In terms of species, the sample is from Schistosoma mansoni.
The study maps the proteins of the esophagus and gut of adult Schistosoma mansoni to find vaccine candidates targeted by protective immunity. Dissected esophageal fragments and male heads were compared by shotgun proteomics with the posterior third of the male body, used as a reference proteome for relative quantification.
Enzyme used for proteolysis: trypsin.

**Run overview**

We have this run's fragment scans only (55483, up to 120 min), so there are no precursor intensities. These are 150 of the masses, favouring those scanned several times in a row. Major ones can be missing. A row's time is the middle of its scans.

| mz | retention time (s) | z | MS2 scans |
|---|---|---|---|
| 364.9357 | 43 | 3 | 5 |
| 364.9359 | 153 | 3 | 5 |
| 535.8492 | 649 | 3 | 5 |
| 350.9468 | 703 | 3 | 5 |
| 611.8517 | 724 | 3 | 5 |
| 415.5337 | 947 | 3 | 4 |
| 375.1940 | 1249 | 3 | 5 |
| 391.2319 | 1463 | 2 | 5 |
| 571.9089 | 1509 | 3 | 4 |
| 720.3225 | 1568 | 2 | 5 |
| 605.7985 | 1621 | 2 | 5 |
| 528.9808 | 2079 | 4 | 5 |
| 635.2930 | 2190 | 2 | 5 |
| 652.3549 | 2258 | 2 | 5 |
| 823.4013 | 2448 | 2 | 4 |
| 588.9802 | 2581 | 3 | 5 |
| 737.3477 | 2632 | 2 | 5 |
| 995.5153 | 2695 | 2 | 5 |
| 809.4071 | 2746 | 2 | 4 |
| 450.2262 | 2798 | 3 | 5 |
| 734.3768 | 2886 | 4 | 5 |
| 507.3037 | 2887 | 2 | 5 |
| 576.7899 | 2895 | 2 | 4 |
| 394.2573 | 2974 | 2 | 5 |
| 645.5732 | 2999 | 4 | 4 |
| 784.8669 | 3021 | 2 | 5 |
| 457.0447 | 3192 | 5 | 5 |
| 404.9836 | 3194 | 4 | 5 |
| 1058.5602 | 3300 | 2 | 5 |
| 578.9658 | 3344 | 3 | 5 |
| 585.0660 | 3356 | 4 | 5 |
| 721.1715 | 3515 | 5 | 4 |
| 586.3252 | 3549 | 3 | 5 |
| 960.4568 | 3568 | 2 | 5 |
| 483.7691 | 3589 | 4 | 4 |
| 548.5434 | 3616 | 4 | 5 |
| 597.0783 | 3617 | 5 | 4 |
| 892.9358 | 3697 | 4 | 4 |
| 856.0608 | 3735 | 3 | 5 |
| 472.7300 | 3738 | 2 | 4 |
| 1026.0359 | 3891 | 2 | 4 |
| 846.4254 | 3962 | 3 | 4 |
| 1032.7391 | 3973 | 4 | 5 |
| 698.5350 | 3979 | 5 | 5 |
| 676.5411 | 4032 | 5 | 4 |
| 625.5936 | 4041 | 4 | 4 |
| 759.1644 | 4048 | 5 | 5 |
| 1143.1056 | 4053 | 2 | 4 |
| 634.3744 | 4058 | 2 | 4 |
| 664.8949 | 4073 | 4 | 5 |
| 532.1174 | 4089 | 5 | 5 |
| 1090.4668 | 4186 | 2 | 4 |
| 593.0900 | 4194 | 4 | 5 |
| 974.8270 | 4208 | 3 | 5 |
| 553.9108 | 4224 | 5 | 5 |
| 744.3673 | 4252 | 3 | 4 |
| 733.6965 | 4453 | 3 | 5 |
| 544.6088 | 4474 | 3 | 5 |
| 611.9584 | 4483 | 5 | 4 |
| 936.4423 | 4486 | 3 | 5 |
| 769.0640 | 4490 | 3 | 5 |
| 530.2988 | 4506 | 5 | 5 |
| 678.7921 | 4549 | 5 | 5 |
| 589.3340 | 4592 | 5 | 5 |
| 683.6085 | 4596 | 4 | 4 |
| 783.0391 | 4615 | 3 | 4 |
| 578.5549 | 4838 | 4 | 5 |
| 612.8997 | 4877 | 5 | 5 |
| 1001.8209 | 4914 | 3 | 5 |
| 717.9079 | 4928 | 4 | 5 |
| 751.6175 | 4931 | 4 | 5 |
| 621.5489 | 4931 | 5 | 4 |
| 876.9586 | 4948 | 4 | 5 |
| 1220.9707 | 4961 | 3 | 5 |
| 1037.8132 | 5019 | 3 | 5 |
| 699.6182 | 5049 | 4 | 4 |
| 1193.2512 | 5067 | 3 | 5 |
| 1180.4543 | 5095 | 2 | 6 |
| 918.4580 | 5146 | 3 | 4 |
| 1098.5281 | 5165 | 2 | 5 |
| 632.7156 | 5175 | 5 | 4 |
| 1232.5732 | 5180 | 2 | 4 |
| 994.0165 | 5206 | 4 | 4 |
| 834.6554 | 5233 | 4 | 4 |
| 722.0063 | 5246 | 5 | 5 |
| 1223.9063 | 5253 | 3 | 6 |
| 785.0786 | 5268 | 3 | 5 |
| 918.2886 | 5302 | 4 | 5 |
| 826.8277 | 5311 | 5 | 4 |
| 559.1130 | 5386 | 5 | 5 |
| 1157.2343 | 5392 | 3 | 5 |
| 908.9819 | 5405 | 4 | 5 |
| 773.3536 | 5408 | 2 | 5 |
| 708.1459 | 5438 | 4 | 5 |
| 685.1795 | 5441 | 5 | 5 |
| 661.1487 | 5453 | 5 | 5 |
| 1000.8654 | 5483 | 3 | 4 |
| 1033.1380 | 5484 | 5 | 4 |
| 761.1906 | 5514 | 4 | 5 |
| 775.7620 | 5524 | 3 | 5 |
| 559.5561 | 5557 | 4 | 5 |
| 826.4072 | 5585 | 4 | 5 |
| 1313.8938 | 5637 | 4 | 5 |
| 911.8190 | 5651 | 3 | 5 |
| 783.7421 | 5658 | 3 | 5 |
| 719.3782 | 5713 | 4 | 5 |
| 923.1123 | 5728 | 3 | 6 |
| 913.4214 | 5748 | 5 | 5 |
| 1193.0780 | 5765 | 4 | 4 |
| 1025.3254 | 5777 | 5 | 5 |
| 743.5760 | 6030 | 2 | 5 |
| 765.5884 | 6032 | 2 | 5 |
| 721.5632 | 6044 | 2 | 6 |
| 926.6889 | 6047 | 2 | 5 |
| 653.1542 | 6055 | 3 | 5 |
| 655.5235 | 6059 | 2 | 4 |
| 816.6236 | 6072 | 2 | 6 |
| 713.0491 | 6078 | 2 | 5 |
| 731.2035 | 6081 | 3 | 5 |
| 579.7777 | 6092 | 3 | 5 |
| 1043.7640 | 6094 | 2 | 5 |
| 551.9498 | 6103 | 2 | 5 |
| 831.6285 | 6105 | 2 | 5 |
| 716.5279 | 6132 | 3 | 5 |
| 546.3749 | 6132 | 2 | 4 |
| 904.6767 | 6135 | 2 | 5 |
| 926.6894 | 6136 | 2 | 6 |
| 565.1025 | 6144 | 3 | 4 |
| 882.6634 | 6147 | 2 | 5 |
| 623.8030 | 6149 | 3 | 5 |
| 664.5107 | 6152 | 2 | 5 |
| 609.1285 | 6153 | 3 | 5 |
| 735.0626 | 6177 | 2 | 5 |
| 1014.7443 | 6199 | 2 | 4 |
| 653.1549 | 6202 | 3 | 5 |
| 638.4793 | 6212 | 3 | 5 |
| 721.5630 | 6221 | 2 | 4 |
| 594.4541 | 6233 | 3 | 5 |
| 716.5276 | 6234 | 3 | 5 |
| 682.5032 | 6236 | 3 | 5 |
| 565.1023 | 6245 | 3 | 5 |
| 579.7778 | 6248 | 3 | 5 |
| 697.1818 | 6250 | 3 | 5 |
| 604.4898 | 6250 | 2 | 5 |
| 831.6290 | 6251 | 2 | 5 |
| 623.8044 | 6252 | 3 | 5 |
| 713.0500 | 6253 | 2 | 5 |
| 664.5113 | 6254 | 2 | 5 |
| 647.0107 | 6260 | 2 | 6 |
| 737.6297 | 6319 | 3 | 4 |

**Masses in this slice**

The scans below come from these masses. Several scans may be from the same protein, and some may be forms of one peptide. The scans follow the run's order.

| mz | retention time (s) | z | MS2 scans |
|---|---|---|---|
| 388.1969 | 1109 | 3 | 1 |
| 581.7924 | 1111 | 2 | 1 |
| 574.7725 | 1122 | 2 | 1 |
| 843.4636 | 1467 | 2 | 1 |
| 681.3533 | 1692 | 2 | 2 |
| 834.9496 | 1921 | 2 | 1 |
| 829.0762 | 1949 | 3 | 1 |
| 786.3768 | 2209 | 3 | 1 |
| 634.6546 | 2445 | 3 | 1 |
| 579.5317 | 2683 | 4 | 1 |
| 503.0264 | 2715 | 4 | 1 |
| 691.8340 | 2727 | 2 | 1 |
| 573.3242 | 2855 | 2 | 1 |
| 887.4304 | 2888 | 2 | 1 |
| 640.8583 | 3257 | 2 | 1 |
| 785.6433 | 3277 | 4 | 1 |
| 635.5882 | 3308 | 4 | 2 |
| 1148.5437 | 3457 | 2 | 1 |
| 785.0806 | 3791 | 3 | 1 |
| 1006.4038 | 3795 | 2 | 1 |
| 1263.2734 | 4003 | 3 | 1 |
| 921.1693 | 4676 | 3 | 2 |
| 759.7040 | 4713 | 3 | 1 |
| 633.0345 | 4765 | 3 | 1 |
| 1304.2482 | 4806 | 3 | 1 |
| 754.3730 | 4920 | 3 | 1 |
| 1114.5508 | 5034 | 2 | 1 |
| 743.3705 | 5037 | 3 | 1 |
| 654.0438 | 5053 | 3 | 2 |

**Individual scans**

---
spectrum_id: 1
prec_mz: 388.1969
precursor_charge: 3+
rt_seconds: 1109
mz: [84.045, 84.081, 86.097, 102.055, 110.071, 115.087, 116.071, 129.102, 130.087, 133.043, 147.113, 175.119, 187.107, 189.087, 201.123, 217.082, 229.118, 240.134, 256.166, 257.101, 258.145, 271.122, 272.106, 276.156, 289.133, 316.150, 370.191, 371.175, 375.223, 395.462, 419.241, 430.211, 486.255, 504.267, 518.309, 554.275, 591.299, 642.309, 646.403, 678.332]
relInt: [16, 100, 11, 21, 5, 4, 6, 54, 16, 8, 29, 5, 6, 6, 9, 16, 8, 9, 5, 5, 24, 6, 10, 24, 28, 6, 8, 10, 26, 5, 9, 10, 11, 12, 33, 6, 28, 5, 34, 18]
Assigned peaks:
- y1 +K, 147.113
- y2 +E, 276.156
- y3 +V, 375.223
- y4 +E, 504.267
- y5 +S, 591.299
- y6 +S, 678.332
- b2 +C(cam)K, 289.133
- y1-H2O, 129.102
- y1-NH3, 130.087
- y2-H2O, 258.145
- y4-H2O, 486.255
- b2-H2O, 271.122
- b2-NH3, 272.106
- b3-H2O, 370.191
- b3-NH3, 371.175
- b5-H2O, 554.275
- a1, 133.043
- int(SE-CO), 189.087
- int(EV-CO), 201.123
- int(SE), 217.082
- int(EV), 229.118
- int(SEV), 316.150
- imm E-H2O, 84.045
- imm K-NH3, 84.081
- imm E, 102.055
Best hit: C(cam)KVPSSEVEK
P(correct): 99%
Close rivals: none found
Protein: Dolichyl-diphosphooligosaccharide--protein glycosyltransferase subunit 2 (G4LWX4)

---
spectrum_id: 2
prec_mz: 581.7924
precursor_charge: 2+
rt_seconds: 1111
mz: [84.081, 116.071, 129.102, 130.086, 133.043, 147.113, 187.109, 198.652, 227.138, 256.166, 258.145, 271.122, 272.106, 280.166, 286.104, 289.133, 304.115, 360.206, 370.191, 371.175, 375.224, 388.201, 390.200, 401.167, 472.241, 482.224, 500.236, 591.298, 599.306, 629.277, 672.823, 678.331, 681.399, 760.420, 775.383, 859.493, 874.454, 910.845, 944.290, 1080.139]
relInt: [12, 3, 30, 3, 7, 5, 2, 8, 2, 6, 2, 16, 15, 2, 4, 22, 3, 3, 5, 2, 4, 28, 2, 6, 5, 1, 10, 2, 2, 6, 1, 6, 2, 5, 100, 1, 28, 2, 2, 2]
The same neutral mass as scan 1, in a different charge state and at about the same time. The peaks in common include scan 1's b2, y1, y3, y5 and y6.
Assigned peaks:
- y1 +K, 147.113
- y3 +VE, 375.224
- y5 +SE, 591.298
- y6 +S, 678.331
- y7 +P, 775.383
- y8 +V, 874.454
- b2 +C(cam)K, 289.133
- b3 +V, 388.201
- y1-H2O, 129.102
- y1-NH3, 130.086
- y2-H2O, 258.145
- b2-H2O, 271.122
- b2-NH3, 272.106
- b3-H2O, 370.191
- b3-NH3, 371.175
- a1, 133.043
- a3, 360.206
- int(SSE-H2O), 286.104
- int(SSE), 304.115
- int(PSSE), 401.167
- int(PSSEV), 500.236
- int(PSSEVE), 629.277
- imm K-NH3, 84.081
Best hit: C(cam)KVPSSEVEK
P(correct): 99%
Close rivals: none found
Protein: Dolichyl-diphosphooligosaccharide--protein glycosyltransferase subunit 2 (G4LWX4)

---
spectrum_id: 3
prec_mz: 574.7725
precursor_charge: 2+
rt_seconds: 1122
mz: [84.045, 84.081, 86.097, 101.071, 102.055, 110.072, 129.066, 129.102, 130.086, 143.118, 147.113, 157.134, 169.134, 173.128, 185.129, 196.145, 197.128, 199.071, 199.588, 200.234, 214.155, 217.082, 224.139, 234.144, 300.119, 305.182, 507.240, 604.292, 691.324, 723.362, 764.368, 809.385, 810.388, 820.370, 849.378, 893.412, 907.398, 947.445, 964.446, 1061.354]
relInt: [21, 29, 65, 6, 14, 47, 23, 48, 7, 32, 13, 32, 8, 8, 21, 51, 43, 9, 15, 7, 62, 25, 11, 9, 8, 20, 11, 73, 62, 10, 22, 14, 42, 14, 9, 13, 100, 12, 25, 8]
Assigned peaks:
- y1 +K, 147.113
- y2 +S, 234.144
- y3 +A, 305.182
- y5 +SD, 507.240
- y6 +P, 604.292
- y7 +S, 691.324
- y8 +E, 820.370
- y9 +S, 907.398
- y1-H2O, 129.102
- y1-NH3, 130.086
- b2-H2O, 224.139
- a1, 101.071
- a2, 214.155
- int(SE-H2O), 199.071
- int(SE), 217.082
- int(PSD), 300.119
- imm E-H2O, 84.045
- imm K-NH3, 84.081
- imm L/I, 86.097
- imm E, 102.055
Best hit: QISESPSDASK
P(correct): 99%
Close rivals: none found
Protein: Dolichyl-diphosphooligosaccharide--protein glycosyltransferase subunit 2 (G4LWX4)

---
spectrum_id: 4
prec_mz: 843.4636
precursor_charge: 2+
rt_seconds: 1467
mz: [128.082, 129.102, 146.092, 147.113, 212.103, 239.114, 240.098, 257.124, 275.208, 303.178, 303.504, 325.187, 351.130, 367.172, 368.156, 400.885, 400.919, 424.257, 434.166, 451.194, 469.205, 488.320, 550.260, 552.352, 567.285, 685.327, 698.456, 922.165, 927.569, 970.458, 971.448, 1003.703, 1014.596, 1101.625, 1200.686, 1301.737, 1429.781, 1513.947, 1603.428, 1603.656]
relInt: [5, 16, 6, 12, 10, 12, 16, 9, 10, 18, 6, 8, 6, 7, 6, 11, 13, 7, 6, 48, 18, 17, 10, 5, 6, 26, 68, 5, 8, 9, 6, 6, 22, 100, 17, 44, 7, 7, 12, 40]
Assigned peaks:
- y1 +K, 147.113
- y2 +K, 275.208
- y4 +NV, 488.320
- y6 +PL, 698.456
- y8 +TQ, 927.569
- y9 +S, 1014.596
- y10 +S, 1101.625
- y11 +V, 1200.686
- y12 +T, 1301.737
- b2 +QQ, 257.124
- y1-H2O, 129.102
- b2-H2O, 239.114
- b2-NH3, 240.098
- b3-H2O, 367.172
- b3-NH3, 368.156
- b4-NH3, 469.205
- b5-H2O, 567.285
- b9-H2O, 970.458
- b9-NH3, 971.448
- int(PLN), 325.187
- int(PLNV), 424.257
- int(PLNVK), 552.352
Best hit: QQQTVSSTQPLNVKK
P(correct): 99%
Close rivals: none found
Protein: Dolichyl-diphosphooligosaccharide--protein glycosyltransferase subunit 2 (G4LWX4)

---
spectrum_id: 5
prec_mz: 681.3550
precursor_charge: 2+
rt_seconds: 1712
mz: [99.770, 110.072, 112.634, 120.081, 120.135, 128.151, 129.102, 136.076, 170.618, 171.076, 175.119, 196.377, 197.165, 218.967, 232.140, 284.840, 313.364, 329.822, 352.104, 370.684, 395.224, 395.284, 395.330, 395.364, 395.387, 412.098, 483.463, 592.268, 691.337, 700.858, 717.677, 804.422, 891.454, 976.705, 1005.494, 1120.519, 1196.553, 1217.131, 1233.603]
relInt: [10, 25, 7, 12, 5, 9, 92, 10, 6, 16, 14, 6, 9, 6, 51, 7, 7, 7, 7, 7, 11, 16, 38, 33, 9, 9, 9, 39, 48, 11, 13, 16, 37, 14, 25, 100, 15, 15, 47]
Assigned peaks:
- y1 +R, 175.119
- y2 +G, 232.140
- y6, 592.268
- y7 +V, 691.337
- y8 +I, 804.422
- y9 +S, 891.454
- y10 +N, 1005.494
- y11 +D, 1120.519
- y12 +L, 1233.603
Best hit: KLDNSIVSSAN(deam)GR
P(correct): 98%
Close rivals: none found
Protein: Putative membrane traffic protein (G4V9S3)

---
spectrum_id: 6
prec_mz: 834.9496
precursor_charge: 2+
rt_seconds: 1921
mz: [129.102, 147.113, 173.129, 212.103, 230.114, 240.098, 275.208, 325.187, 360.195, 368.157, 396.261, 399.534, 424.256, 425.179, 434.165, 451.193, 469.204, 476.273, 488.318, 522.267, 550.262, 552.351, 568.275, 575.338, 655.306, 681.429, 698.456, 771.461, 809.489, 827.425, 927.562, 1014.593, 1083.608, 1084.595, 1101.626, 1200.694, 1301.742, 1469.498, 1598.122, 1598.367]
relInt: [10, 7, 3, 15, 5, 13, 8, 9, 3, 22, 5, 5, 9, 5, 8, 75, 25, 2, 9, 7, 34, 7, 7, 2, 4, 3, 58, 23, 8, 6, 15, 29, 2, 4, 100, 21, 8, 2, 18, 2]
Against scan 4, this peptide measures about 17.03 Da lighter. Shared peaks include that scan's y2, y4, y6, y8, y9, y10, y11 and y12. Shifted by that mass: that scan's b2 to 240.098.
Assigned peaks:
- y1 +K, 147.113
- y2 +K, 275.208
- y4 +NV, 488.318
- y6 +PL, 698.456
- y8 +TQ, 927.562
- y9 +S, 1014.593
- y10 +S, 1101.626
- y11 +V, 1200.694
- y12 +T, 1301.742
- b2 +(pyro)-QQ, 240.098
- b3 +Q, 368.157
- b4 +T, 469.204
- b5 +V, 568.275
- b6 +S, 655.306
- y1-H2O, 129.102
- y6-NH3, 681.429
- y7-NH3, 809.489
- y10-H2O, 1083.608
- y10-NH3, 1084.595
- b4-H2O, 451.193
- b5-H2O, 550.262
- a2, 212.103
- int(QT), 230.114
- int(PLN), 325.187
- int(PLNV), 424.256
- int(PLNVK), 552.351
Best hit: (pyro)-QQQTVSSTQPLNVKK
P(correct): 99%
Close rivals: none found
Protein: Dolichyl-diphosphooligosaccharide--protein glycosyltransferase subunit 2 (G4LWX4)

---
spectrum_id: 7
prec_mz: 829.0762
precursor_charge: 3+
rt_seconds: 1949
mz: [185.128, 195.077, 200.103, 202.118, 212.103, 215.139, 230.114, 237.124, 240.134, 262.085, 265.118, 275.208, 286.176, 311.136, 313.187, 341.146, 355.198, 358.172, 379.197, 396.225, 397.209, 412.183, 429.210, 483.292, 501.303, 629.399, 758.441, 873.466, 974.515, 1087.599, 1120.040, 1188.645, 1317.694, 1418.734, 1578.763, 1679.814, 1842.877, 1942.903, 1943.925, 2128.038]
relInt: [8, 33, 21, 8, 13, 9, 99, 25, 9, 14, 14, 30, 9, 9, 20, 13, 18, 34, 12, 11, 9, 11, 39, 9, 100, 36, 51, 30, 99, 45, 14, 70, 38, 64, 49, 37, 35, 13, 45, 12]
Assigned peaks:
- y2 +KK, 275.208
- y4 +PE, 501.303
- y5 +K, 629.399
- y6 +E, 758.441
- y7 +D, 873.466
- y8 +T, 974.515
- y9 +I, 1087.599
- y10 +T, 1188.645
- y11 +E, 1317.694
- y12 +T, 1418.734
- y13 +C(cam), 1578.763
- y14 +T, 1679.814
- y15 +Y, 1842.877
- y16 +T, 1943.925
- y18 +AI, 2128.038
- b2 +TQ, 230.114
- b3 +Q, 358.172
- b4 +A, 429.210
- y4-H2O, 483.292
- y19-NH3^2, 1120.040
- b2-H2O, 212.103
- b3-NH3, 341.146
- b4-NH3, 412.183
- a2, 202.118
- int(AI), 185.128
- int(QA), 200.103
- int(IT), 215.139
- int(TY-CO), 237.124
- int(TC(cam)), 262.085
- int(TY), 265.118
- int(AIT), 286.176
- int(QAI), 313.187
- int(EKP), 355.198
Best hit: TQQAITYTC(cam)TETITDEKPEKK
P(correct): 99%
Close rivals: none found
Protein: Dolichyl-diphosphooligosaccharide--protein glycosyltransferase subunit 2 (G4LWX4)

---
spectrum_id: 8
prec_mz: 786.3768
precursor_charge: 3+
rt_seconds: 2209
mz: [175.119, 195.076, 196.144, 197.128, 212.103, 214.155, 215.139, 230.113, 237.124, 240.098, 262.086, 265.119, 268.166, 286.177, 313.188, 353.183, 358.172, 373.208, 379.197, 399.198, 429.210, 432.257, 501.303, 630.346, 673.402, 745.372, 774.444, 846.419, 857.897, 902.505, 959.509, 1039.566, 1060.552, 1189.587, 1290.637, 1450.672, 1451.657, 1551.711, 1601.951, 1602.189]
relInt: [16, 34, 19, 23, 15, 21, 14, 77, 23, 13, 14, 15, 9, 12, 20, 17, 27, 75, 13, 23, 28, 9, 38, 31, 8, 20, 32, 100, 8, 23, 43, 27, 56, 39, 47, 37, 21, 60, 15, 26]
Against scan 7, the neutral mass is about 128.10 Da lighter. The peaks in common include scan 7's b2, b3 and b4. Shifted by that mass: scan 7's y4 to 373.208 (y3 here), y5 to 501.303 (y4 here), y6 to 630.346 (y5 here), y7 to 745.372 (y6 here), y8 to 846.419 (y7 here).
Assigned peaks:
- y3 +PEK, 373.208
- y4 +K, 501.303
- y5 +E, 630.346
- y6 +D, 745.372
- y7 +T, 846.419
- y8 +I, 959.509
- y9 +T, 1060.552
- y10 +E, 1189.587
- y11 +T, 1290.637
- y12 +C(cam), 1450.672
- y13 +T, 1551.711
- y14^2 +Y, 857.897
- b2 +TQ, 230.113
- b3 +Q, 358.172
- b4 +A, 429.210
- b2-H2O, 212.103
- int(IT-H2O), 197.128
- int(IT), 215.139
- int(TY-CO), 237.124
- int(TC(cam)), 262.086
- int(TY), 265.119
- int(AIT-H2O), 268.166
- int(AIT), 286.177
- int(QAI), 313.188
Best hit: TQQAITYTC(cam)TETITDEKPEK
P(correct): 99%
Close rivals: none found
Protein: Dolichyl-diphosphooligosaccharide--protein glycosyltransferase subunit 2 (G4LWX4)

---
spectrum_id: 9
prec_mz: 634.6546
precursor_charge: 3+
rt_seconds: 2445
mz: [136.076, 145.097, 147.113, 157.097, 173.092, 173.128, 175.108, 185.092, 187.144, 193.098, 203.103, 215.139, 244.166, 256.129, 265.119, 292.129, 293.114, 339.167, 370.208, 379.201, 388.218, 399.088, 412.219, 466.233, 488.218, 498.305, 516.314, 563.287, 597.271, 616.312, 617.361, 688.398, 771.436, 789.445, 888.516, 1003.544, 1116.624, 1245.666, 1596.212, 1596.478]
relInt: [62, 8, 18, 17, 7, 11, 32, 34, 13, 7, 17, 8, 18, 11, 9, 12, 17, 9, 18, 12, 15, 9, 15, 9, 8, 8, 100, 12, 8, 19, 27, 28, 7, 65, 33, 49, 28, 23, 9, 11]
Assigned peaks:
- y1 +K, 147.113
- y5, 516.314
- y6 +T, 617.361
- y7 +A, 688.398
- y8 +T, 789.445
- y9 +V, 888.516
- y10 +D, 1003.544
- y11 +L, 1116.624
- y12 +E, 1245.666
- b2 +TT, 203.103
- y5-H2O, 498.305
- y8-H2O, 771.436
- b2-H2O, 185.092
- b3-H2O, 256.129
- a2, 175.108
- int(TA-CO), 145.097
- int(TA), 173.092
- int(YE-CO), 265.119
- int(AGY), 292.129
- int(YE), 293.114
- int(PGSK), 370.208
- imm Y, 136.076
Best hit: TTAGYYELDVTATPGSKK
P(correct): 99%
Close rivals: none found
Protein: Dolichyl-diphosphooligosaccharide--protein glycosyltransferase subunit 2 (G4LWX4)

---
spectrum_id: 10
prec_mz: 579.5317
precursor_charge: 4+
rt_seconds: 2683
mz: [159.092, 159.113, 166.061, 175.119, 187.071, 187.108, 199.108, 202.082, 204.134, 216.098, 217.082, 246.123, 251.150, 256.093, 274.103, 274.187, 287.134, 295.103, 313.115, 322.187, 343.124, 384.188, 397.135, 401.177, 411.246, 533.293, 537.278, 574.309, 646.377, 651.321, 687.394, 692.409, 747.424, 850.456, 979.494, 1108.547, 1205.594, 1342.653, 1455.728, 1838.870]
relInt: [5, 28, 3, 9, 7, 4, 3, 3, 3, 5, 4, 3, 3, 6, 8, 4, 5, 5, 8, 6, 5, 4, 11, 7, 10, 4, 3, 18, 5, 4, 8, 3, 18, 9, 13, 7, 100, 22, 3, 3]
Assigned peaks:
- y1 +R, 175.119
- y2 +V, 274.187
- y3 +H, 411.246
- y4 +Y, 574.309
- y5 +L, 687.394
- y6 +Y, 850.456
- y7 +E, 979.494
- y8 +E, 1108.547
- y9 +P, 1205.594
- y10 +H, 1342.653
- y11 +I, 1455.728
- b3 +SGE, 274.103
- y15-NH3, 1838.870
- b3-H2O, 256.093
- b4-H2O, 343.124
- int(SV-CO), 159.113
- int(GE), 187.071
- int(SV), 187.108
- int(NS), 202.082
- int(SQ), 216.098
- int(ES), 217.082
- int(IH), 251.150
- int(SQA), 287.134
- int(AIH), 322.187
- int(NSQA), 401.177
Best hit: SGESVNSQAIHPEEYLYHVR
P(correct): 99%
Close rivals: none found
Protein: Putative p30 dbc protein (A0A3Q0KUN0)

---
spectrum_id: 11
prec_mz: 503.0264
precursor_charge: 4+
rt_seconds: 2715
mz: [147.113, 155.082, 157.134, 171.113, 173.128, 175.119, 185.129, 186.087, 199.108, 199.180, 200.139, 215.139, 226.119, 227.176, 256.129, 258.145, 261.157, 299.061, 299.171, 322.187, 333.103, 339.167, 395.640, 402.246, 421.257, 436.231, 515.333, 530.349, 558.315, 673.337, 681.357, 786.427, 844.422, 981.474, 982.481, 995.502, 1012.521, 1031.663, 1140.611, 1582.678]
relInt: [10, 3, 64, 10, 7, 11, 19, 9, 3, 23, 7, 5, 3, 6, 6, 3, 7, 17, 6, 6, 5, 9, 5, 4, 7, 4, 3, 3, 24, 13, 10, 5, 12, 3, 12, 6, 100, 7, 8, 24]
Assigned peaks:
- y1 +R, 175.119
- y2 +F, 322.187
- y3 +V, 421.257
- y4 +H, 558.315
- y5 +D, 673.337
- y6 +I, 786.427
- y8 +PE, 1012.521
- y9 +K, 1140.611
- b2 +AI, 185.129
- y8-NH3, 995.502
- a2, 157.134
- int(GP), 155.082
- int(IG), 171.113
- int(PT), 199.108
- int(II-CO), 199.180
- int(AK), 200.139
- int(II), 227.176
- int(GPT), 256.129
- int(IGS), 258.145
Best hit: AIIGSGPTTAKPEIDHVFR
P(correct): 99%
Close rivals: none found
Protein: Dolichyl-diphosphooligosaccharide--protein glycosyltransferase subunit 2 (G4LWX4)

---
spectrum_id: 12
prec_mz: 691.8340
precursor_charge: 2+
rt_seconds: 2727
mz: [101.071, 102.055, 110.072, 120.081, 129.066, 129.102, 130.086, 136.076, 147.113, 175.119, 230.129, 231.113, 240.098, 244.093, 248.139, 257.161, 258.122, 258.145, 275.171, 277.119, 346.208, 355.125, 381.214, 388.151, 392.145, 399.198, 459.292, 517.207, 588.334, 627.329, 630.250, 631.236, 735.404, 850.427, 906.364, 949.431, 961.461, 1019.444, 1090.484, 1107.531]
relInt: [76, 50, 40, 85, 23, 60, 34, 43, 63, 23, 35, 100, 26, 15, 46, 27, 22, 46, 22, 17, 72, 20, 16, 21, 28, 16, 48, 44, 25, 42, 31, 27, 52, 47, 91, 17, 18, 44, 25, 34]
Assigned peaks:
- y1 +K, 147.113
- y2 +Q, 275.171
- y3 +A, 346.208
- y4 +I, 459.292
- y5 +E, 588.334
- y6 +F, 735.404
- y7 +D, 850.427
- y9 +EQ, 1107.531
- y1-H2O, 129.102
- y1-NH3, 130.086
- y2-H2O, 257.161
- y2-NH3, 258.145
- y8-NH3, 961.461
- b2-H2O, 258.122
- b3-NH3, 388.151
- b5-H2O, 630.250
- b5-NH3, 631.236
- b7-H2O, 906.364
- b8-H2O, 1019.444
- b9-H2O, 1090.484
- a1, 101.071
- a2, 248.139
- int(QD), 244.093
- int(FE), 277.119
- int(DFE), 392.145
- imm E, 102.055
- imm F, 120.081
Best hit: QFEQDFEIAQK
P(correct): 99%
Close rivals: none found
Protein: Putative membrane traffic protein (G4V9S3)

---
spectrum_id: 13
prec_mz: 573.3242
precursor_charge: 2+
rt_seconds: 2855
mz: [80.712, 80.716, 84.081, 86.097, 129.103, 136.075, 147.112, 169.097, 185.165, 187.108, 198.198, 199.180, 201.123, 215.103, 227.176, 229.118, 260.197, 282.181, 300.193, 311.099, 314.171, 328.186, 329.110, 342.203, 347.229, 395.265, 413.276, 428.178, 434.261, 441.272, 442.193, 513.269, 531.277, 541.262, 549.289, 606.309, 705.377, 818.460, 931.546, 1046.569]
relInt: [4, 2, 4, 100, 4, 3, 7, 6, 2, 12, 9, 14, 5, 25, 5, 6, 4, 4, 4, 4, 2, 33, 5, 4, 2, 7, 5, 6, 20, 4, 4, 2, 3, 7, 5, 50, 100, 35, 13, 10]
Assigned peaks:
- y1 +K, 147.112
- y2 +I, 260.197
- y3 +S, 347.229
- y4 +S, 434.261
- y5 +D, 549.289
- y6 +G, 606.309
- y7 +V, 705.377
- y8 +I, 818.460
- y9 +L, 931.546
- y10 +D, 1046.569
- b2 +VD, 215.103
- b3 +L, 328.186
- b4 +I, 441.272
- y1-H2O, 129.103
- y5-H2O, 531.277
- a2, 187.108
- a3, 300.193
- a4, 413.276
- int(LI-CO), 199.180
- int(SI), 201.123
- int(LI), 227.176
- int(DL), 229.118
- int(DLI), 342.203
- imm K-NH3, 84.081
- imm L/I, 86.097
Best hit: VDLIVGDSSIK
P(correct): 99%
Close rivals: none found
Protein: Dolichyl-diphosphooligosaccharide--protein glycosyltransferase subunit 2 (G4LWX4)

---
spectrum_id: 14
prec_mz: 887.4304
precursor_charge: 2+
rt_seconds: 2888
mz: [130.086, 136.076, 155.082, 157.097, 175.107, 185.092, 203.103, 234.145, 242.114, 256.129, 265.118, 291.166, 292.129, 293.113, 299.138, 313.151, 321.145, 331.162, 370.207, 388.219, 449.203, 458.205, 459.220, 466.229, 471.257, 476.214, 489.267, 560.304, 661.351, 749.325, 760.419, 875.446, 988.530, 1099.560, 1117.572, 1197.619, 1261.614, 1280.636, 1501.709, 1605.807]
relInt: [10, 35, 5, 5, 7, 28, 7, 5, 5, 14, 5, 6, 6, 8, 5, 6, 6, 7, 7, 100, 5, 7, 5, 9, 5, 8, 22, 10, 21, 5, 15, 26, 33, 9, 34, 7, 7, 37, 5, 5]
Relative to scan 9, this peptide measures about 128.10 Da lighter. The peaks in common include scan 9's b2. Moved by the same mass: that scan's y5 to 388.219 (y4 here), y6 to 489.267 (y5 here), y7 to 560.304 (y6 here), y8 to 661.351 (y7 here), y9 to 760.419 (y8 here).
Assigned peaks:
- y2 +SK, 234.145
- y3 +G, 291.166
- y4 +P, 388.219
- y5 +T, 489.267
- y6 +A, 560.304
- y7 +T, 661.351
- y8 +V, 760.419
- y9 +D, 875.446
- y10 +L, 988.530
- y11 +E, 1117.572
- y12 +Y, 1280.636
- b2 +TT, 203.103
- b4 +AG, 331.162
- y1-NH3, 130.086
- y4-H2O, 370.207
- y5-H2O, 471.257
- y11-H2O, 1099.560
- b2-H2O, 185.092
- b3-H2O, 256.129
- b4-H2O, 313.151
- b5-H2O, 476.214
- a2, 175.107
- int(PG), 155.082
- int(PGS), 242.114
- int(YE-CO), 265.118
- int(AGY), 292.129
- int(YE), 293.113
- imm Y, 136.076
Best hit: TTAGYYELDVTATPGSK
P(correct): 99%
Close rivals: none found
Protein: Dolichyl-diphosphooligosaccharide--protein glycosyltransferase subunit 2 (G4LWX4)

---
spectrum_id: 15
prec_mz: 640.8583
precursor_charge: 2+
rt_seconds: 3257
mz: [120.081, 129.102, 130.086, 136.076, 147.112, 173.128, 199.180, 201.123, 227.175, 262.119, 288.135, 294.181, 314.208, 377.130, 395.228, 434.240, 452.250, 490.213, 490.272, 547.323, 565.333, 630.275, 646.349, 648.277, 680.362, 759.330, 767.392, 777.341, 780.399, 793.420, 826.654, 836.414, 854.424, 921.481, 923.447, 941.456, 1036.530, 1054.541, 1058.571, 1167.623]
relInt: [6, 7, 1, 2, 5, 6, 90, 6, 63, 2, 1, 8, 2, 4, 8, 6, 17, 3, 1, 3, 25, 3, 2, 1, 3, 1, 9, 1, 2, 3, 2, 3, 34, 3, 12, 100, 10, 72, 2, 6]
Assigned peaks:
- y1 +K, 147.112
- y2 +F, 294.181
- y3 +T, 395.228
- y4 +G, 452.250
- y5 +L, 565.333
- y6 +D, 680.362
- y7 +S, 767.392
- y8 +S, 854.424
- y9 +S, 941.456
- y10 +I, 1054.541
- y11 +L, 1167.623
- b2 +IL, 227.175
- y1-H2O, 129.102
- y1-NH3, 130.086
- y4-H2O, 434.240
- y5-H2O, 547.323
- y8-H2O, 836.414
- y9-H2O, 923.447
- y10-H2O, 1036.530
- a2, 199.180
- int(IS-CO), 173.128
- int(IS), 201.123
- int(LIS), 314.208
- int(SSSD), 377.130
- imm F, 120.081
Best hit: ILISSSDLGTFK
P(correct): 99%
Close rivals: none found
Protein: Dolichyl-diphosphooligosaccharide--protein glycosyltransferase subunit 2 (G4LWX4)

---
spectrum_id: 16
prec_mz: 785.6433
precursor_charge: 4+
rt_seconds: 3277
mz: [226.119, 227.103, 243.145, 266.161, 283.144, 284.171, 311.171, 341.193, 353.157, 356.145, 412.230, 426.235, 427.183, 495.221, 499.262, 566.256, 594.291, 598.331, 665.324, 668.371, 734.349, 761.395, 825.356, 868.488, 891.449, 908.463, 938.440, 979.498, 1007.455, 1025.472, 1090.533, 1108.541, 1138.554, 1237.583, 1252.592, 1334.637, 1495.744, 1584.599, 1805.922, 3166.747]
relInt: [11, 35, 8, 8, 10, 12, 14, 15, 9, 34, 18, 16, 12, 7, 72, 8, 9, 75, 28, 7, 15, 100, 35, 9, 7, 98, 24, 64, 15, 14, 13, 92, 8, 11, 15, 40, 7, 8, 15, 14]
Assigned peaks:
- y2 +HK, 284.171
- y3 +G, 341.193
- y4 +A, 412.230
- y5 +S, 499.262
- y6 +V, 598.331
- y7 +Y, 761.395
- y8 +F, 908.463
- y9 +A, 979.498
- y10 +E, 1108.541
- y11 +E, 1237.583
- y12 +P, 1334.637
- b3 +VPN, 311.171
- b6 +PDA, 594.291
- b7 +A, 665.324
- b8 +C(cam), 825.356
- b9 +L, 938.440
- b10 +S, 1025.472
- b11 +L, 1138.554
- b12 +N, 1252.592
- b17, 1805.922
- y2-H2O, 266.161
- y10-H2O, 1090.533
- b10-H2O, 1007.455
- int(PE), 227.103
- int(NK), 243.145
- int(SAGH), 353.157
- int(PEE), 356.145
- int(PITN), 426.235
- int(PEEA), 427.183
- int(PNPDA), 495.221
- int(PNPDAA), 566.256
Best hit: VPNPDAAC(cam)LSLNKPITNPEEAFYVSAGHK
P(correct): 95%
Close rivals: none found
Protein: Dolichyl-diphosphooligosaccharide--protein glycosyltransferase subunit 2 (G4LWX4)

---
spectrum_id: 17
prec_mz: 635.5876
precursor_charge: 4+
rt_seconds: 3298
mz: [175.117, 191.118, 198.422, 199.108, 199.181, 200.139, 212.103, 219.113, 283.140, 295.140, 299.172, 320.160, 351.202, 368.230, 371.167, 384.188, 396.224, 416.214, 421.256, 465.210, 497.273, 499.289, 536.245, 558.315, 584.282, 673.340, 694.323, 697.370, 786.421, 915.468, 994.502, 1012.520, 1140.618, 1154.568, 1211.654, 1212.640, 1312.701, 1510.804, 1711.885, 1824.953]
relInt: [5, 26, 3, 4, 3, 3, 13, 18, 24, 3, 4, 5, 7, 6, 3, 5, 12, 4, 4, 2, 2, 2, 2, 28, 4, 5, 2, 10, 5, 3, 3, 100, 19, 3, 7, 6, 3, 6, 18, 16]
Against scan 11, this peptide measures about 530.24 Da heavier. The peaks in common include scan 11's y1, y3, y4, y5, y6, y8 and y9.
Assigned peaks:
- y1 +R, 175.117
- y3 +VF, 421.256
- y4 +H, 558.315
- y5 +D, 673.340
- y6 +I, 786.421
- y7 +E, 915.468
- y8 +P, 1012.520
- y9 +K, 1140.618
- y10 +A, 1211.654
- y11 +T, 1312.701
- y13 +PT, 1510.804
- y16 +GSG, 1711.885
- y17 +I, 1824.953
- b2 +AF, 219.113
- b3 +T, 320.160
- y8-H2O, 994.502
- b6-H2O, 584.282
- b7-H2O, 697.370
- a2, 191.118
- int(TP), 199.108
- int(AK), 200.139
- int(PN), 212.103
- int(PNA), 283.140
- int(NAI), 299.172
- int(TPNA), 384.188
- int(PNAI), 396.224
- int(PTTAK), 499.289
Best hit: AFTPNAIIGSGPTTAKPEIDHVFR
P(correct): 99%
Close rivals: none found
Protein: Dolichyl-diphosphooligosaccharide--protein glycosyltransferase subunit 2 (G4LWX4)

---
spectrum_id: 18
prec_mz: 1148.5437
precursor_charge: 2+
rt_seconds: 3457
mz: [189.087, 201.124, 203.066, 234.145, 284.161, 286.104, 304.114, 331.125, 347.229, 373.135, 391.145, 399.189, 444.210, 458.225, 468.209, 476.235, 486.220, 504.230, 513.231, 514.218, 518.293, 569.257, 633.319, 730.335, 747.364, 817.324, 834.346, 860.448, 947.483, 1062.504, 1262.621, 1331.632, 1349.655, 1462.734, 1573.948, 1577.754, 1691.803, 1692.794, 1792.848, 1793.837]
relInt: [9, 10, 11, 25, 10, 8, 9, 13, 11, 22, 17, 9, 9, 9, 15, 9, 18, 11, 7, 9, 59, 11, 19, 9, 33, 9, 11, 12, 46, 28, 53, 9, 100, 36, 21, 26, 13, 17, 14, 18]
Assigned peaks:
- y2 +SK, 234.145
- y3 +I, 347.229
- y5 +GN, 518.293
- y6 +D, 633.319
- y7 +N, 747.364
- y8 +L, 860.448
- y9 +S, 947.483
- y10 +D, 1062.504
- y12 +LS, 1262.621
- y13 +S, 1349.655
- y14 +L, 1462.734
- y15 +D, 1577.754
- y16 +N, 1691.803
- y17 +T, 1792.848
- b2 +TS, 189.087
- b3 +D, 304.114
- b4 +S, 391.145
- b5 +L, 504.230
- b8 +TND, 834.346
- y7-NH3, 730.335
- y13-H2O, 1331.632
- b3-H2O, 286.104
- b4-H2O, 373.135
- b5-H2O, 486.220
- b8-NH3, 817.324
- a5, 476.235
- int(SL), 201.124
- int(SD), 203.066
- int(TND), 331.125
- int(LTND), 444.210
- y16+i, 1692.794
- y17+i, 1793.837
Best hit: TSDSLTNDLSLSDSLNDGNISK
P(correct): 99%
Close rivals: none found
Protein: Putative p30 dbc protein (A0A3Q0KUN0)

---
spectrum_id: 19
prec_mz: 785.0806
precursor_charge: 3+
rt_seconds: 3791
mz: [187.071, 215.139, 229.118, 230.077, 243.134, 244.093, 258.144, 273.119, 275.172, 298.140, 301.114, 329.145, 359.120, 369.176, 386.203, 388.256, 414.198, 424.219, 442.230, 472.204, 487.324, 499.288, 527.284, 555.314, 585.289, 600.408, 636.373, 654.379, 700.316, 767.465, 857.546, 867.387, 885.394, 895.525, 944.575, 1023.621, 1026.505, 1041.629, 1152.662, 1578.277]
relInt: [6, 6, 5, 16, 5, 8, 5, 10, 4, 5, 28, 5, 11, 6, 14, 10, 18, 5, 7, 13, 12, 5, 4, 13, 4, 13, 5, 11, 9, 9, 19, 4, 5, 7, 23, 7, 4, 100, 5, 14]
Assigned peaks:
- y2 +QK, 275.172
- y3 +L, 388.256
- y4 +V, 487.324
- y5 +I, 600.408
- y8 +GSI, 857.546
- y9 +S, 944.575
- y10 +P, 1041.629
- b3 +GGD, 230.077
- b4 +A, 301.114
- b5 +I, 414.198
- b6 +L, 527.284
- b9 +DDQ, 885.394
- y2-NH3, 258.144
- y10-H2O, 1023.621
- y11-NH3, 1152.662
- b9-H2O, 867.387
- a4, 273.119
- a5, 386.203
- a6, 499.288
- int(DA), 187.071
- int(LD), 229.118
- int(DQ), 244.093
- int(PSGS), 329.145
- int(DDQ), 359.120
- int(PSGSI), 442.230
- int(LDDQ), 472.204
- int(PSGSII), 555.314
Best hit: GGDAILDDQIDAQPSGSIIVLQK
P(correct): 99%
Close rivals: none found
Protein: Putative p30 dbc protein (A0A3Q0KUN0)

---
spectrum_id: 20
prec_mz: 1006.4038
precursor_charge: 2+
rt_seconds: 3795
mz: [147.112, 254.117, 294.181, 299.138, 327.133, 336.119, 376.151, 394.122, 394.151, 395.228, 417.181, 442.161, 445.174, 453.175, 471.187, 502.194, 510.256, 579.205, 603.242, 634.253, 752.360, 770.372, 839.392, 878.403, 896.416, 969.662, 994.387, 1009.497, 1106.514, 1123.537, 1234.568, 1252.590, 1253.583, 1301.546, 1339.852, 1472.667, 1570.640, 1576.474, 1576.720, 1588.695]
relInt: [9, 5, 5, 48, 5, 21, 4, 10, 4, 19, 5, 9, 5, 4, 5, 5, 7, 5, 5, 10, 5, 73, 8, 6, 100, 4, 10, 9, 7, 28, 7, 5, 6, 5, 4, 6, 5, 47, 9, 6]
Assigned peaks: none made
Best hit: none found

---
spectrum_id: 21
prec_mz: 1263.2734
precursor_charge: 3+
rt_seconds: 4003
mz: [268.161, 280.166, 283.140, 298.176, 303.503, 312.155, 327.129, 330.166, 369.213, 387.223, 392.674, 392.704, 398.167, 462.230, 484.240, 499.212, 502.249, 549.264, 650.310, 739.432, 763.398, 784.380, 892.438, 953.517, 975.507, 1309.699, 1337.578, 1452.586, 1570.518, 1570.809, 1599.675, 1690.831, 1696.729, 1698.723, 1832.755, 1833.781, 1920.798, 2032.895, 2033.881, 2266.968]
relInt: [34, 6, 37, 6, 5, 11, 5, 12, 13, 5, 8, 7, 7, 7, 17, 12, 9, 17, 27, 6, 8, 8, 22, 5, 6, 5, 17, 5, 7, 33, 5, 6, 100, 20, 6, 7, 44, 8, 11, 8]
Assigned peaks:
- y4, 462.230
- y5 +S, 549.264
- y6 +T, 650.310
- y7 +I, 763.398
- y8 +E, 892.438
- y12, 1337.578
- y13 +D, 1452.586
- y14 +F, 1599.675
- y15 +P, 1696.729
- y16 +H, 1833.781
- y17 +S, 1920.798
- y18 +I, 2033.881
- b4, 387.223
- b5 +D, 502.249
- b8 +PNA, 784.380
- b3-H2O, 268.161
- b4-H2O, 369.213
- b5-H2O, 484.240
- int(PVT-H2O), 280.166
- int(PNA), 283.140
- int(PVT), 298.176
- int(LTD-H2O), 312.155
- int(DPN), 327.129
- int(LTD), 330.166
- int(DPNA), 398.167
Best hit: ATLTDPNAPVTLTNITMISHPFDNESDEITSNNSK
P(correct): 90%
Close rivals: none found
Protein: Putative membrane traffic protein (G4V9S3)

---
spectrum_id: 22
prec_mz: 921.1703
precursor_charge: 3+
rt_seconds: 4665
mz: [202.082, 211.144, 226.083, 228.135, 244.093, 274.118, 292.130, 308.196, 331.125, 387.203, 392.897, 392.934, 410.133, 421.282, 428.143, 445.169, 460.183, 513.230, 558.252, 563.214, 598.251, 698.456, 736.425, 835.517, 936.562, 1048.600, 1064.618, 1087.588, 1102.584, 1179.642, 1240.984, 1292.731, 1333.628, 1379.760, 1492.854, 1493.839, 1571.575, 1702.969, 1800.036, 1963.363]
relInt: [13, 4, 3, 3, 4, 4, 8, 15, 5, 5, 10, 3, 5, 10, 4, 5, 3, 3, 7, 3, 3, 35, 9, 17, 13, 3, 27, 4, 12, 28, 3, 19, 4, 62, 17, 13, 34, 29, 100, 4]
Assigned peaks:
- y6, 698.456
- y7 +H, 835.517
- y8 +T, 936.562
- y9 +Q, 1064.618
- y10 +D, 1179.642
- y11 +I, 1292.731
- y12 +S, 1379.760
- y13 +L, 1492.854
- y15 +PI, 1702.969
- y16 +P, 1800.036
- b2 +SN, 202.082
- b3 +E, 331.125
- b4 +N, 445.169
- b5 +L, 558.252
- b4-NH3, 428.143
- b6-NH3, 598.251
- int(IP), 211.144
- int(NE-H2O), 226.083
- int(NL), 228.135
- int(NE), 244.093
- int(GFS-H2O), 274.118
- int(GFS), 292.130
- int(IPP), 308.196
- int(IPPI), 421.282
Best hit: SNENLGFSIPPILSIDQTHPILSLR
P(correct): 99%
Close rivals: none found
Protein: Dolichyl-diphosphooligosaccharide--protein glycosyltransferase subunit 2 (G4LWX4)

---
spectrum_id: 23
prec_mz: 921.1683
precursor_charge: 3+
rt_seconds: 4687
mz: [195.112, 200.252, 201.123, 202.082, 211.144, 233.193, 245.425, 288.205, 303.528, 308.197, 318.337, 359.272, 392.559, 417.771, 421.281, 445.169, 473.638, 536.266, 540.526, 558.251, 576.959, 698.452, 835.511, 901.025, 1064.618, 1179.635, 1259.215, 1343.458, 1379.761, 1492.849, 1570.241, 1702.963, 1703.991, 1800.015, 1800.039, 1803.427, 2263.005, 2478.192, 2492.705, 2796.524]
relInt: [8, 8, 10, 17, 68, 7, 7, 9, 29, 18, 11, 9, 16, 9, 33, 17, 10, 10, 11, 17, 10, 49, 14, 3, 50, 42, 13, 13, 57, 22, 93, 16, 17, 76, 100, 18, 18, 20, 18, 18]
Same precursor as scan 22 and at about the same time. Recurring here: that scan's y6, y7, y9, y10, y12, y13, y15 and y16.
Assigned peaks:
- y2 +LR, 288.205
- y6, 698.452
- y7 +H, 835.511
- y9 +QT, 1064.618
- y10 +D, 1179.635
- y12 +SI, 1379.761
- y13 +L, 1492.849
- y15 +PI, 1702.963
- y16 +P, 1800.039
- b2 +SN, 202.082
- b4 +EN, 445.169
- b5 +L, 558.251
- int(PP), 195.112
- int(SI), 201.123
- int(IP), 211.144
- int(IPP), 308.197
- int(IPPI), 421.281
Best hit: SNENLGFSIPPILSIDQTHPILSLR
P(correct): 99%
Close rivals: none found
Protein: Dolichyl-diphosphooligosaccharide--protein glycosyltransferase subunit 2 (G4LWX4)

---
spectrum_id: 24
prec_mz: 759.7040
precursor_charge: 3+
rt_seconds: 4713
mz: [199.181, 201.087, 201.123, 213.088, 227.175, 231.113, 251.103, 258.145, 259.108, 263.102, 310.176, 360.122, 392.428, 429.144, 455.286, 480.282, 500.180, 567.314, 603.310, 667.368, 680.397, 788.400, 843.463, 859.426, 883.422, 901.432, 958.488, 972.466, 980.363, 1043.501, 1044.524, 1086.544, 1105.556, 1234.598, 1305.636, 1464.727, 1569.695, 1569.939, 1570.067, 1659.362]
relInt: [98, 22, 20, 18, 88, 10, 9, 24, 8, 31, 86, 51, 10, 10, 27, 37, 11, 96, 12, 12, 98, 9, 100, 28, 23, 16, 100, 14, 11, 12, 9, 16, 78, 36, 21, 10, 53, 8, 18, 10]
Assigned peaks:
- y2 +YK, 310.176
- y4 +GI, 480.282
- y5 +S, 567.314
- y6 +L, 680.397
- y7 +Y, 843.463
- y8 +D, 958.488
- y9 +F, 1105.556
- y10 +E, 1234.598
- y11 +A, 1305.636
- b2 +LL, 227.175
- b4 +LD, 455.286
- b6 +PD, 667.368
- b8 +M(ox)S, 901.432
- b9 +A, 972.466
- b10 +A, 1043.501
- b8-H2O, 883.422
- a2, 199.181
- int(AE), 201.087
- int(LS), 201.123
- int(DP), 213.088
- int(LSG), 258.145
- int(FD), 263.102
- int(PDM(ox)), 360.122
Best hit: LLLDPDM(ox)SAAEFDYLSGIYK
P(correct): 99%
Close rivals: none found
Protein: Dolichyl-diphosphooligosaccharide--protein glycosyltransferase subunit 2 (G4LWX4)

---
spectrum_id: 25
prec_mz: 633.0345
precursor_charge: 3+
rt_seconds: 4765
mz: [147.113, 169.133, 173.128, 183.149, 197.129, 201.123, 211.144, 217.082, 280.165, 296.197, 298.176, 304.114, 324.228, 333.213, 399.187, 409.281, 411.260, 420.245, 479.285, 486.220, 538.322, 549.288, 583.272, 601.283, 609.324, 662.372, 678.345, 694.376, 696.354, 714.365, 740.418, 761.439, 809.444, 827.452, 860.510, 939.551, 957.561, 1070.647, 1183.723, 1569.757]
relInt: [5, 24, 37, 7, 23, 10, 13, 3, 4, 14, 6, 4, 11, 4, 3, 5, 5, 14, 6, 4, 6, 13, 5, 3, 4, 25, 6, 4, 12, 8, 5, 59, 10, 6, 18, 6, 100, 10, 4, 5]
Assigned peaks:
- y1 +K, 147.113
- y3 +SV, 333.213
- y4 +S, 420.245
- y5 +E, 549.288
- y6 +I, 662.372
- y7 +V, 761.439
- y8 +V, 860.510
- y9 +P, 957.561
- y9^2, 479.285
- y10 +L, 1070.647
- y11 +L, 1183.723
- b2 +SL, 201.123
- b6, 601.283
- b7 +L, 714.365
- b8 +L, 827.452
- y9-H2O, 939.551
- b4-H2O, 399.187
- b5-H2O, 486.220
- b6-H2O, 583.272
- b7-H2O, 696.354
- b8-H2O, 809.444
- a2, 173.128
- int(PV-CO), 169.133
- int(PL-CO), 183.149
- int(PV), 197.129
- int(PL), 211.144
- int(TD), 217.082
- int(SPL-H2O), 280.165
- int(PVV), 296.197
- int(SPL), 298.176
- int(TDS), 304.114
- int(PLL), 324.228
- int(LPVV), 409.281
- int(SPLL), 411.260
- int(PVVIE), 538.322
Best hit: SLTDSPLLLPVVIESSVK
P(correct): 99%
Close rivals: none found
Protein: Dolichyl-diphosphooligosaccharide--protein glycosyltransferase subunit 2 (G4LWX4)

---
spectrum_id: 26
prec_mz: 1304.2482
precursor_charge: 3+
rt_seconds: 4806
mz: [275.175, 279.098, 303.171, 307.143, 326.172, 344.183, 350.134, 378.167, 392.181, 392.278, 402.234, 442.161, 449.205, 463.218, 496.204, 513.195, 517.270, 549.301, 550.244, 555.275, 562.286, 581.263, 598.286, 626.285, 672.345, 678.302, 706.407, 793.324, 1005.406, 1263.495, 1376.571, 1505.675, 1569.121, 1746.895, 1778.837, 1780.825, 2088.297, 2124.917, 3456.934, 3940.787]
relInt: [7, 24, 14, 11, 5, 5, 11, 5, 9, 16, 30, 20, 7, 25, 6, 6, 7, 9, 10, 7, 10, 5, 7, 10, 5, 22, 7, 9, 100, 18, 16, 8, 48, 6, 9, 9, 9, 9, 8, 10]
Assigned peaks:
- y2 +C(cam)K, 307.143
- y4 +GW, 550.244
- y5 +Q, 678.302
- y6 +D, 793.324
- y8 +PD, 1005.406
- y10 +EE, 1263.495
- y11 +L, 1376.571
- y18, 2124.917
- b4, 463.218
- b5 +Y, 626.285
- a5, 598.286
- int(YD), 279.098
- int(DYV), 378.167
- int(LYD), 392.181
- int(YDY), 442.161
- int(PDDQG), 513.195
Best hit: ALYDYVGQDGDEISFLAGDTFEKLEEPDDQGWC(cam)K
P(correct): 90%
Close rivals: none found
Protein: Putative membrane traffic protein (G4V9S3)

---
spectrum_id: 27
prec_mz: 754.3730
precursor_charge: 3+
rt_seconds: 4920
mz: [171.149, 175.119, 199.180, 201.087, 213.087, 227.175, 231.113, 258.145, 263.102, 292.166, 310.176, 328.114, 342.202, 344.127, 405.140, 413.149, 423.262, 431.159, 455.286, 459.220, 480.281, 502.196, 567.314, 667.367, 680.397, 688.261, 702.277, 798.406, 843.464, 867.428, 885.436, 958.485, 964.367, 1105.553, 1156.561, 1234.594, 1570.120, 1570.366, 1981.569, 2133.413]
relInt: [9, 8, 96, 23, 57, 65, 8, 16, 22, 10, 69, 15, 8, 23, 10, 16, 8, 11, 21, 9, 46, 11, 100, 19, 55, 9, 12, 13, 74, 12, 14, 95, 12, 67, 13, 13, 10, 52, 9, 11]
Against scan 24, the neutral mass is about 15.99 Da lighter. Recurring here: that scan's y2, y4, y5, y6, y7, y8, y9 and y10. Shifted by that mass: scan 24's b8 to 885.436.
Assigned peaks:
- y2 +YK, 310.176
- y3 +I, 423.262
- y4 +G, 480.281
- y5 +S, 567.314
- y6 +L, 680.397
- y7 +Y, 843.464
- y8 +D, 958.485
- y9 +F, 1105.553
- y10 +E, 1234.594
- b2 +LL, 227.175
- b4 +LD, 455.286
- b6 +PD, 667.367
- b7 +M, 798.406
- b8 +S, 885.436
- b11 +AAE, 1156.561
- y2-H2O, 292.166
- b8-H2O, 867.428
- a2, 199.180
- int(AE), 201.087
- int(DP), 213.087
- int(LSG), 258.145
- int(FD), 263.102
- int(DPD), 328.114
- int(LLD), 342.202
- int(PDM), 344.127
- int(PDMS), 431.159
- int(PDMSA), 502.196
Best hit: LLLDPDMSAAEFDYLSGIYK
P(correct): 99%
Close rivals: none found
Protein: Dolichyl-diphosphooligosaccharide--protein glycosyltransferase subunit 2 (G4LWX4)

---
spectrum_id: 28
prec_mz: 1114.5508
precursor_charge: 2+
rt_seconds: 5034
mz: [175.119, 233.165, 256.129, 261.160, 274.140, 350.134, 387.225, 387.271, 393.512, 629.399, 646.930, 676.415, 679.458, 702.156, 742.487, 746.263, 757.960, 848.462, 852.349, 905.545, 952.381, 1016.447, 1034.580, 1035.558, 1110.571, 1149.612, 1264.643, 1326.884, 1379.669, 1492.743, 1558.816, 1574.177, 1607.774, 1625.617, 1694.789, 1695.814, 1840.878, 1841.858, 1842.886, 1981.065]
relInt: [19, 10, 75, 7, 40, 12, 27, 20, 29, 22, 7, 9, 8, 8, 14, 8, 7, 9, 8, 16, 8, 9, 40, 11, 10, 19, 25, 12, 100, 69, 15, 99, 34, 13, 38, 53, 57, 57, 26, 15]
Assigned peaks:
- y1 +R, 175.119
- y3 +LV, 387.271
- y5 +LE, 629.399
- y6 +L, 742.487
- y7 +Y, 905.545
- y8 +E, 1034.580
- y9 +D, 1149.612
- y10 +D, 1264.643
- y11 +D, 1379.669
- y12 +I, 1492.743
- y13 +D, 1607.774
- y14 +S, 1694.789
- b3 +SSV, 274.140
- b4 +I, 387.225
- b16, 1841.858
- b3-H2O, 256.129
- int(IF-CO), 233.165
- int(IF), 261.160
- int(FSD), 350.134
Best hit: SSVIFSDIDDDEYLLELVR
P(correct): 99%
Close rivals: none found
Protein: Putative p30 dbc protein (A0A3Q0KUN0)

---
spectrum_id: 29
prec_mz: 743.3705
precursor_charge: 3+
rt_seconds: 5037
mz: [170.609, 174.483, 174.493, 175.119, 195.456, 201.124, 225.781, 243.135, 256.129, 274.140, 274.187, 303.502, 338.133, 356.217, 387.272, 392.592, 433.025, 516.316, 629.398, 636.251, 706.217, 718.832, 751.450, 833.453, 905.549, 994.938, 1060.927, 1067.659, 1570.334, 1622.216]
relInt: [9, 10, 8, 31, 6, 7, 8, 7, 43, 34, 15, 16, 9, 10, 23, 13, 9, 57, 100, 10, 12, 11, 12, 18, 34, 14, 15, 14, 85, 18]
The same neutral mass as scan 28, in a different charge state and at about the same time. The peaks in common include scan 28's b3, y1, y3, y5 and y7.
Assigned peaks:
- y1 +R, 175.119
- y2 +V, 274.187
- y3 +L, 387.272
- y4 +E, 516.316
- y5 +L, 629.398
- y7 +YL, 905.549
- b3 +SSV, 274.140
- b3-H2O, 256.129
- int(LE), 243.135
- int(LLE), 356.217
Best hit: SSVIFSDIDDDEYLLELVR
P(correct): 90%
Close rivals: none found
Protein: Putative p30 dbc protein (A0A3Q0KUN0)

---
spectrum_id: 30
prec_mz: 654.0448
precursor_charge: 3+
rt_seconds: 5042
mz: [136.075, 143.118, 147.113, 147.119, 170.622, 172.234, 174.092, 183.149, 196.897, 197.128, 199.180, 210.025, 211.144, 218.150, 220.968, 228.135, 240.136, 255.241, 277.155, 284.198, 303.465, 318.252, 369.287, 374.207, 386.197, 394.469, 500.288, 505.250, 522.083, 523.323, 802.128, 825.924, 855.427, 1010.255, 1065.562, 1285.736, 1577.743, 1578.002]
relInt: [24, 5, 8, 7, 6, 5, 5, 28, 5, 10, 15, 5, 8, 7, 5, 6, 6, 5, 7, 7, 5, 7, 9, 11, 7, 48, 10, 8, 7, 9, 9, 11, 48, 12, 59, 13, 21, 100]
Assigned peaks:
- y1 +K, 147.113
- y2 +A, 218.150
- y7, 855.427
- y9 +PL, 1065.562
- b3 +LLG, 284.198
- a2, 199.180
- int(PLY), 374.207
- int(PLYM), 505.250
- imm Y, 136.075
Best hit: LLGIASVQIPLYMITEAK
P(correct): 90%
Close rivals: none found
Protein: Dolichyl-diphosphooligosaccharide--protein glycosyltransferase subunit 2 (G4LWX4)

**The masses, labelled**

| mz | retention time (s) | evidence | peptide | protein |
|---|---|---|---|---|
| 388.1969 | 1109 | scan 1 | C(cam)KVPSSEVEK | Dolichyl-diphosphooligosaccharide--protein glycosyltransferase subunit 2 (G4LWX4) |
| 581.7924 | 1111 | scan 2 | C(cam)KVPSSEVEK | Dolichyl-diphosphooligosaccharide--protein glycosyltransferase subunit 2 (G4LWX4) |
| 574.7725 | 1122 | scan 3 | QISESPSDASK | Dolichyl-diphosphooligosaccharide--protein glycosyltransferase subunit 2 (G4LWX4) |
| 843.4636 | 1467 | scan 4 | QQQTVSSTQPLNVKK | Dolichyl-diphosphooligosaccharide--protein glycosyltransferase subunit 2 (G4LWX4) |
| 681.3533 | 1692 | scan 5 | KLDNSIVSSAN(deam)GR | Putative membrane traffic protein (G4V9S3) |
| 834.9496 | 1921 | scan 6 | (pyro)-QQQTVSSTQPLNVKK | Dolichyl-diphosphooligosaccharide--protein glycosyltransferase subunit 2 (G4LWX4) |
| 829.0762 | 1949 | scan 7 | TQQAITYTC(cam)TETITDEKPEKK | Dolichyl-diphosphooligosaccharide--protein glycosyltransferase subunit 2 (G4LWX4) |
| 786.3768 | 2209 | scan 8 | TQQAITYTC(cam)TETITDEKPEK | Dolichyl-diphosphooligosaccharide--protein glycosyltransferase subunit 2 (G4LWX4) |
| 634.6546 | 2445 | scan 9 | TTAGYYELDVTATPGSKK | Dolichyl-diphosphooligosaccharide--protein glycosyltransferase subunit 2 (G4LWX4) |
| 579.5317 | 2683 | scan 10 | SGESVNSQAIHPEEYLYHVR | Putative p30 dbc protein (A0A3Q0KUN0) |
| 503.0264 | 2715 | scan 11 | AIIGSGPTTAKPEIDHVFR | Dolichyl-diphosphooligosaccharide--protein glycosyltransferase subunit 2 (G4LWX4) |
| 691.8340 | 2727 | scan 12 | QFEQDFEIAQK | Putative membrane traffic protein (G4V9S3) |
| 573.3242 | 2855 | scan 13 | VDLIVGDSSIK | Dolichyl-diphosphooligosaccharide--protein glycosyltransferase subunit 2 (G4LWX4) |
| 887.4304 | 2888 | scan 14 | TTAGYYELDVTATPGSK | Dolichyl-diphosphooligosaccharide--protein glycosyltransferase subunit 2 (G4LWX4) |
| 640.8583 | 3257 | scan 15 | ILISSSDLGTFK | Dolichyl-diphosphooligosaccharide--protein glycosyltransferase subunit 2 (G4LWX4) |
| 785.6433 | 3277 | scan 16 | VPNPDAAC(cam)LSLNKPITNPEEAFYVSAGHK | Dolichyl-diphosphooligosaccharide--protein glycosyltransferase subunit 2 (G4LWX4) |
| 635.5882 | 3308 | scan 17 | AFTPNAIIGSGPTTAKPEIDHVFR | Dolichyl-diphosphooligosaccharide--protein glycosyltransferase subunit 2 (G4LWX4) |
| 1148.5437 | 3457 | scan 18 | TSDSLTNDLSLSDSLNDGNISK | Putative p30 dbc protein (A0A3Q0KUN0) |
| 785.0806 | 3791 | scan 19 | GGDAILDDQIDAQPSGSIIVLQK | Putative p30 dbc protein (A0A3Q0KUN0) |
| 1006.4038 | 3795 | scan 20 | no label | - |
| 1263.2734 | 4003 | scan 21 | ATLTDPNAPVTLTNITMISHPFDNESDEITSNNSK | Putative membrane traffic protein (G4V9S3) |
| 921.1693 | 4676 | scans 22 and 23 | SNENLGFSIPPILSIDQTHPILSLR | Dolichyl-diphosphooligosaccharide--protein glycosyltransferase subunit 2 (G4LWX4) |
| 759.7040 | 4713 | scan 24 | LLLDPDM(ox)SAAEFDYLSGIYK | Dolichyl-diphosphooligosaccharide--protein glycosyltransferase subunit 2 (G4LWX4) |
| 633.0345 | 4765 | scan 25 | SLTDSPLLLPVVIESSVK | Dolichyl-diphosphooligosaccharide--protein glycosyltransferase subunit 2 (G4LWX4) |
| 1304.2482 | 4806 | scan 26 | ALYDYVGQDGDEISFLAGDTFEKLEEPDDQGWC(cam)K | Putative membrane traffic protein (G4V9S3) |
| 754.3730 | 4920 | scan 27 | LLLDPDMSAAEFDYLSGIYK | Dolichyl-diphosphooligosaccharide--protein glycosyltransferase subunit 2 (G4LWX4) |
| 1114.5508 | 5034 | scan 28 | SSVIFSDIDDDEYLLELVR | Putative p30 dbc protein (A0A3Q0KUN0) |
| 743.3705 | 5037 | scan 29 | SSVIFSDIDDDEYLLELVR | Putative p30 dbc protein (A0A3Q0KUN0) |
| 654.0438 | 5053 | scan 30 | LLGIASVQIPLYMITEAK | Dolichyl-diphosphooligosaccharide--protein glycosyltransferase subunit 2 (G4LWX4) |

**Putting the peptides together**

- Scans 1, 2, 3, 4, 6, 7, 8, 9, 11, 13, 14, 15, 16, 17, 22, 23, 24, 25, 27 and 30: 16 peptides of Dolichyl-diphosphooligosaccharide--protein glycosyltransferase subunit 2 (G4LWX4). These scans cover residues 47-57, 72-100, 107-116, 268-310, 343-354, 372-389, 396-413, 486-506, 510-540, 586-609 and 707-721 of its 721 residues.
- Scans 5, 12, 21 and 26: 4 peptides of Putative membrane traffic protein (G4V9S3). These scans cover residues 135-145, 319-353, 361-373 and 442-475 of its 495 residues.
- Scans 10, 18, 19, 28 and 29: 4 peptides of Putative p30 dbc protein (A0A3Q0KUN0). These scans cover residues 825-886 and 1009-1030 of its 1107 residues.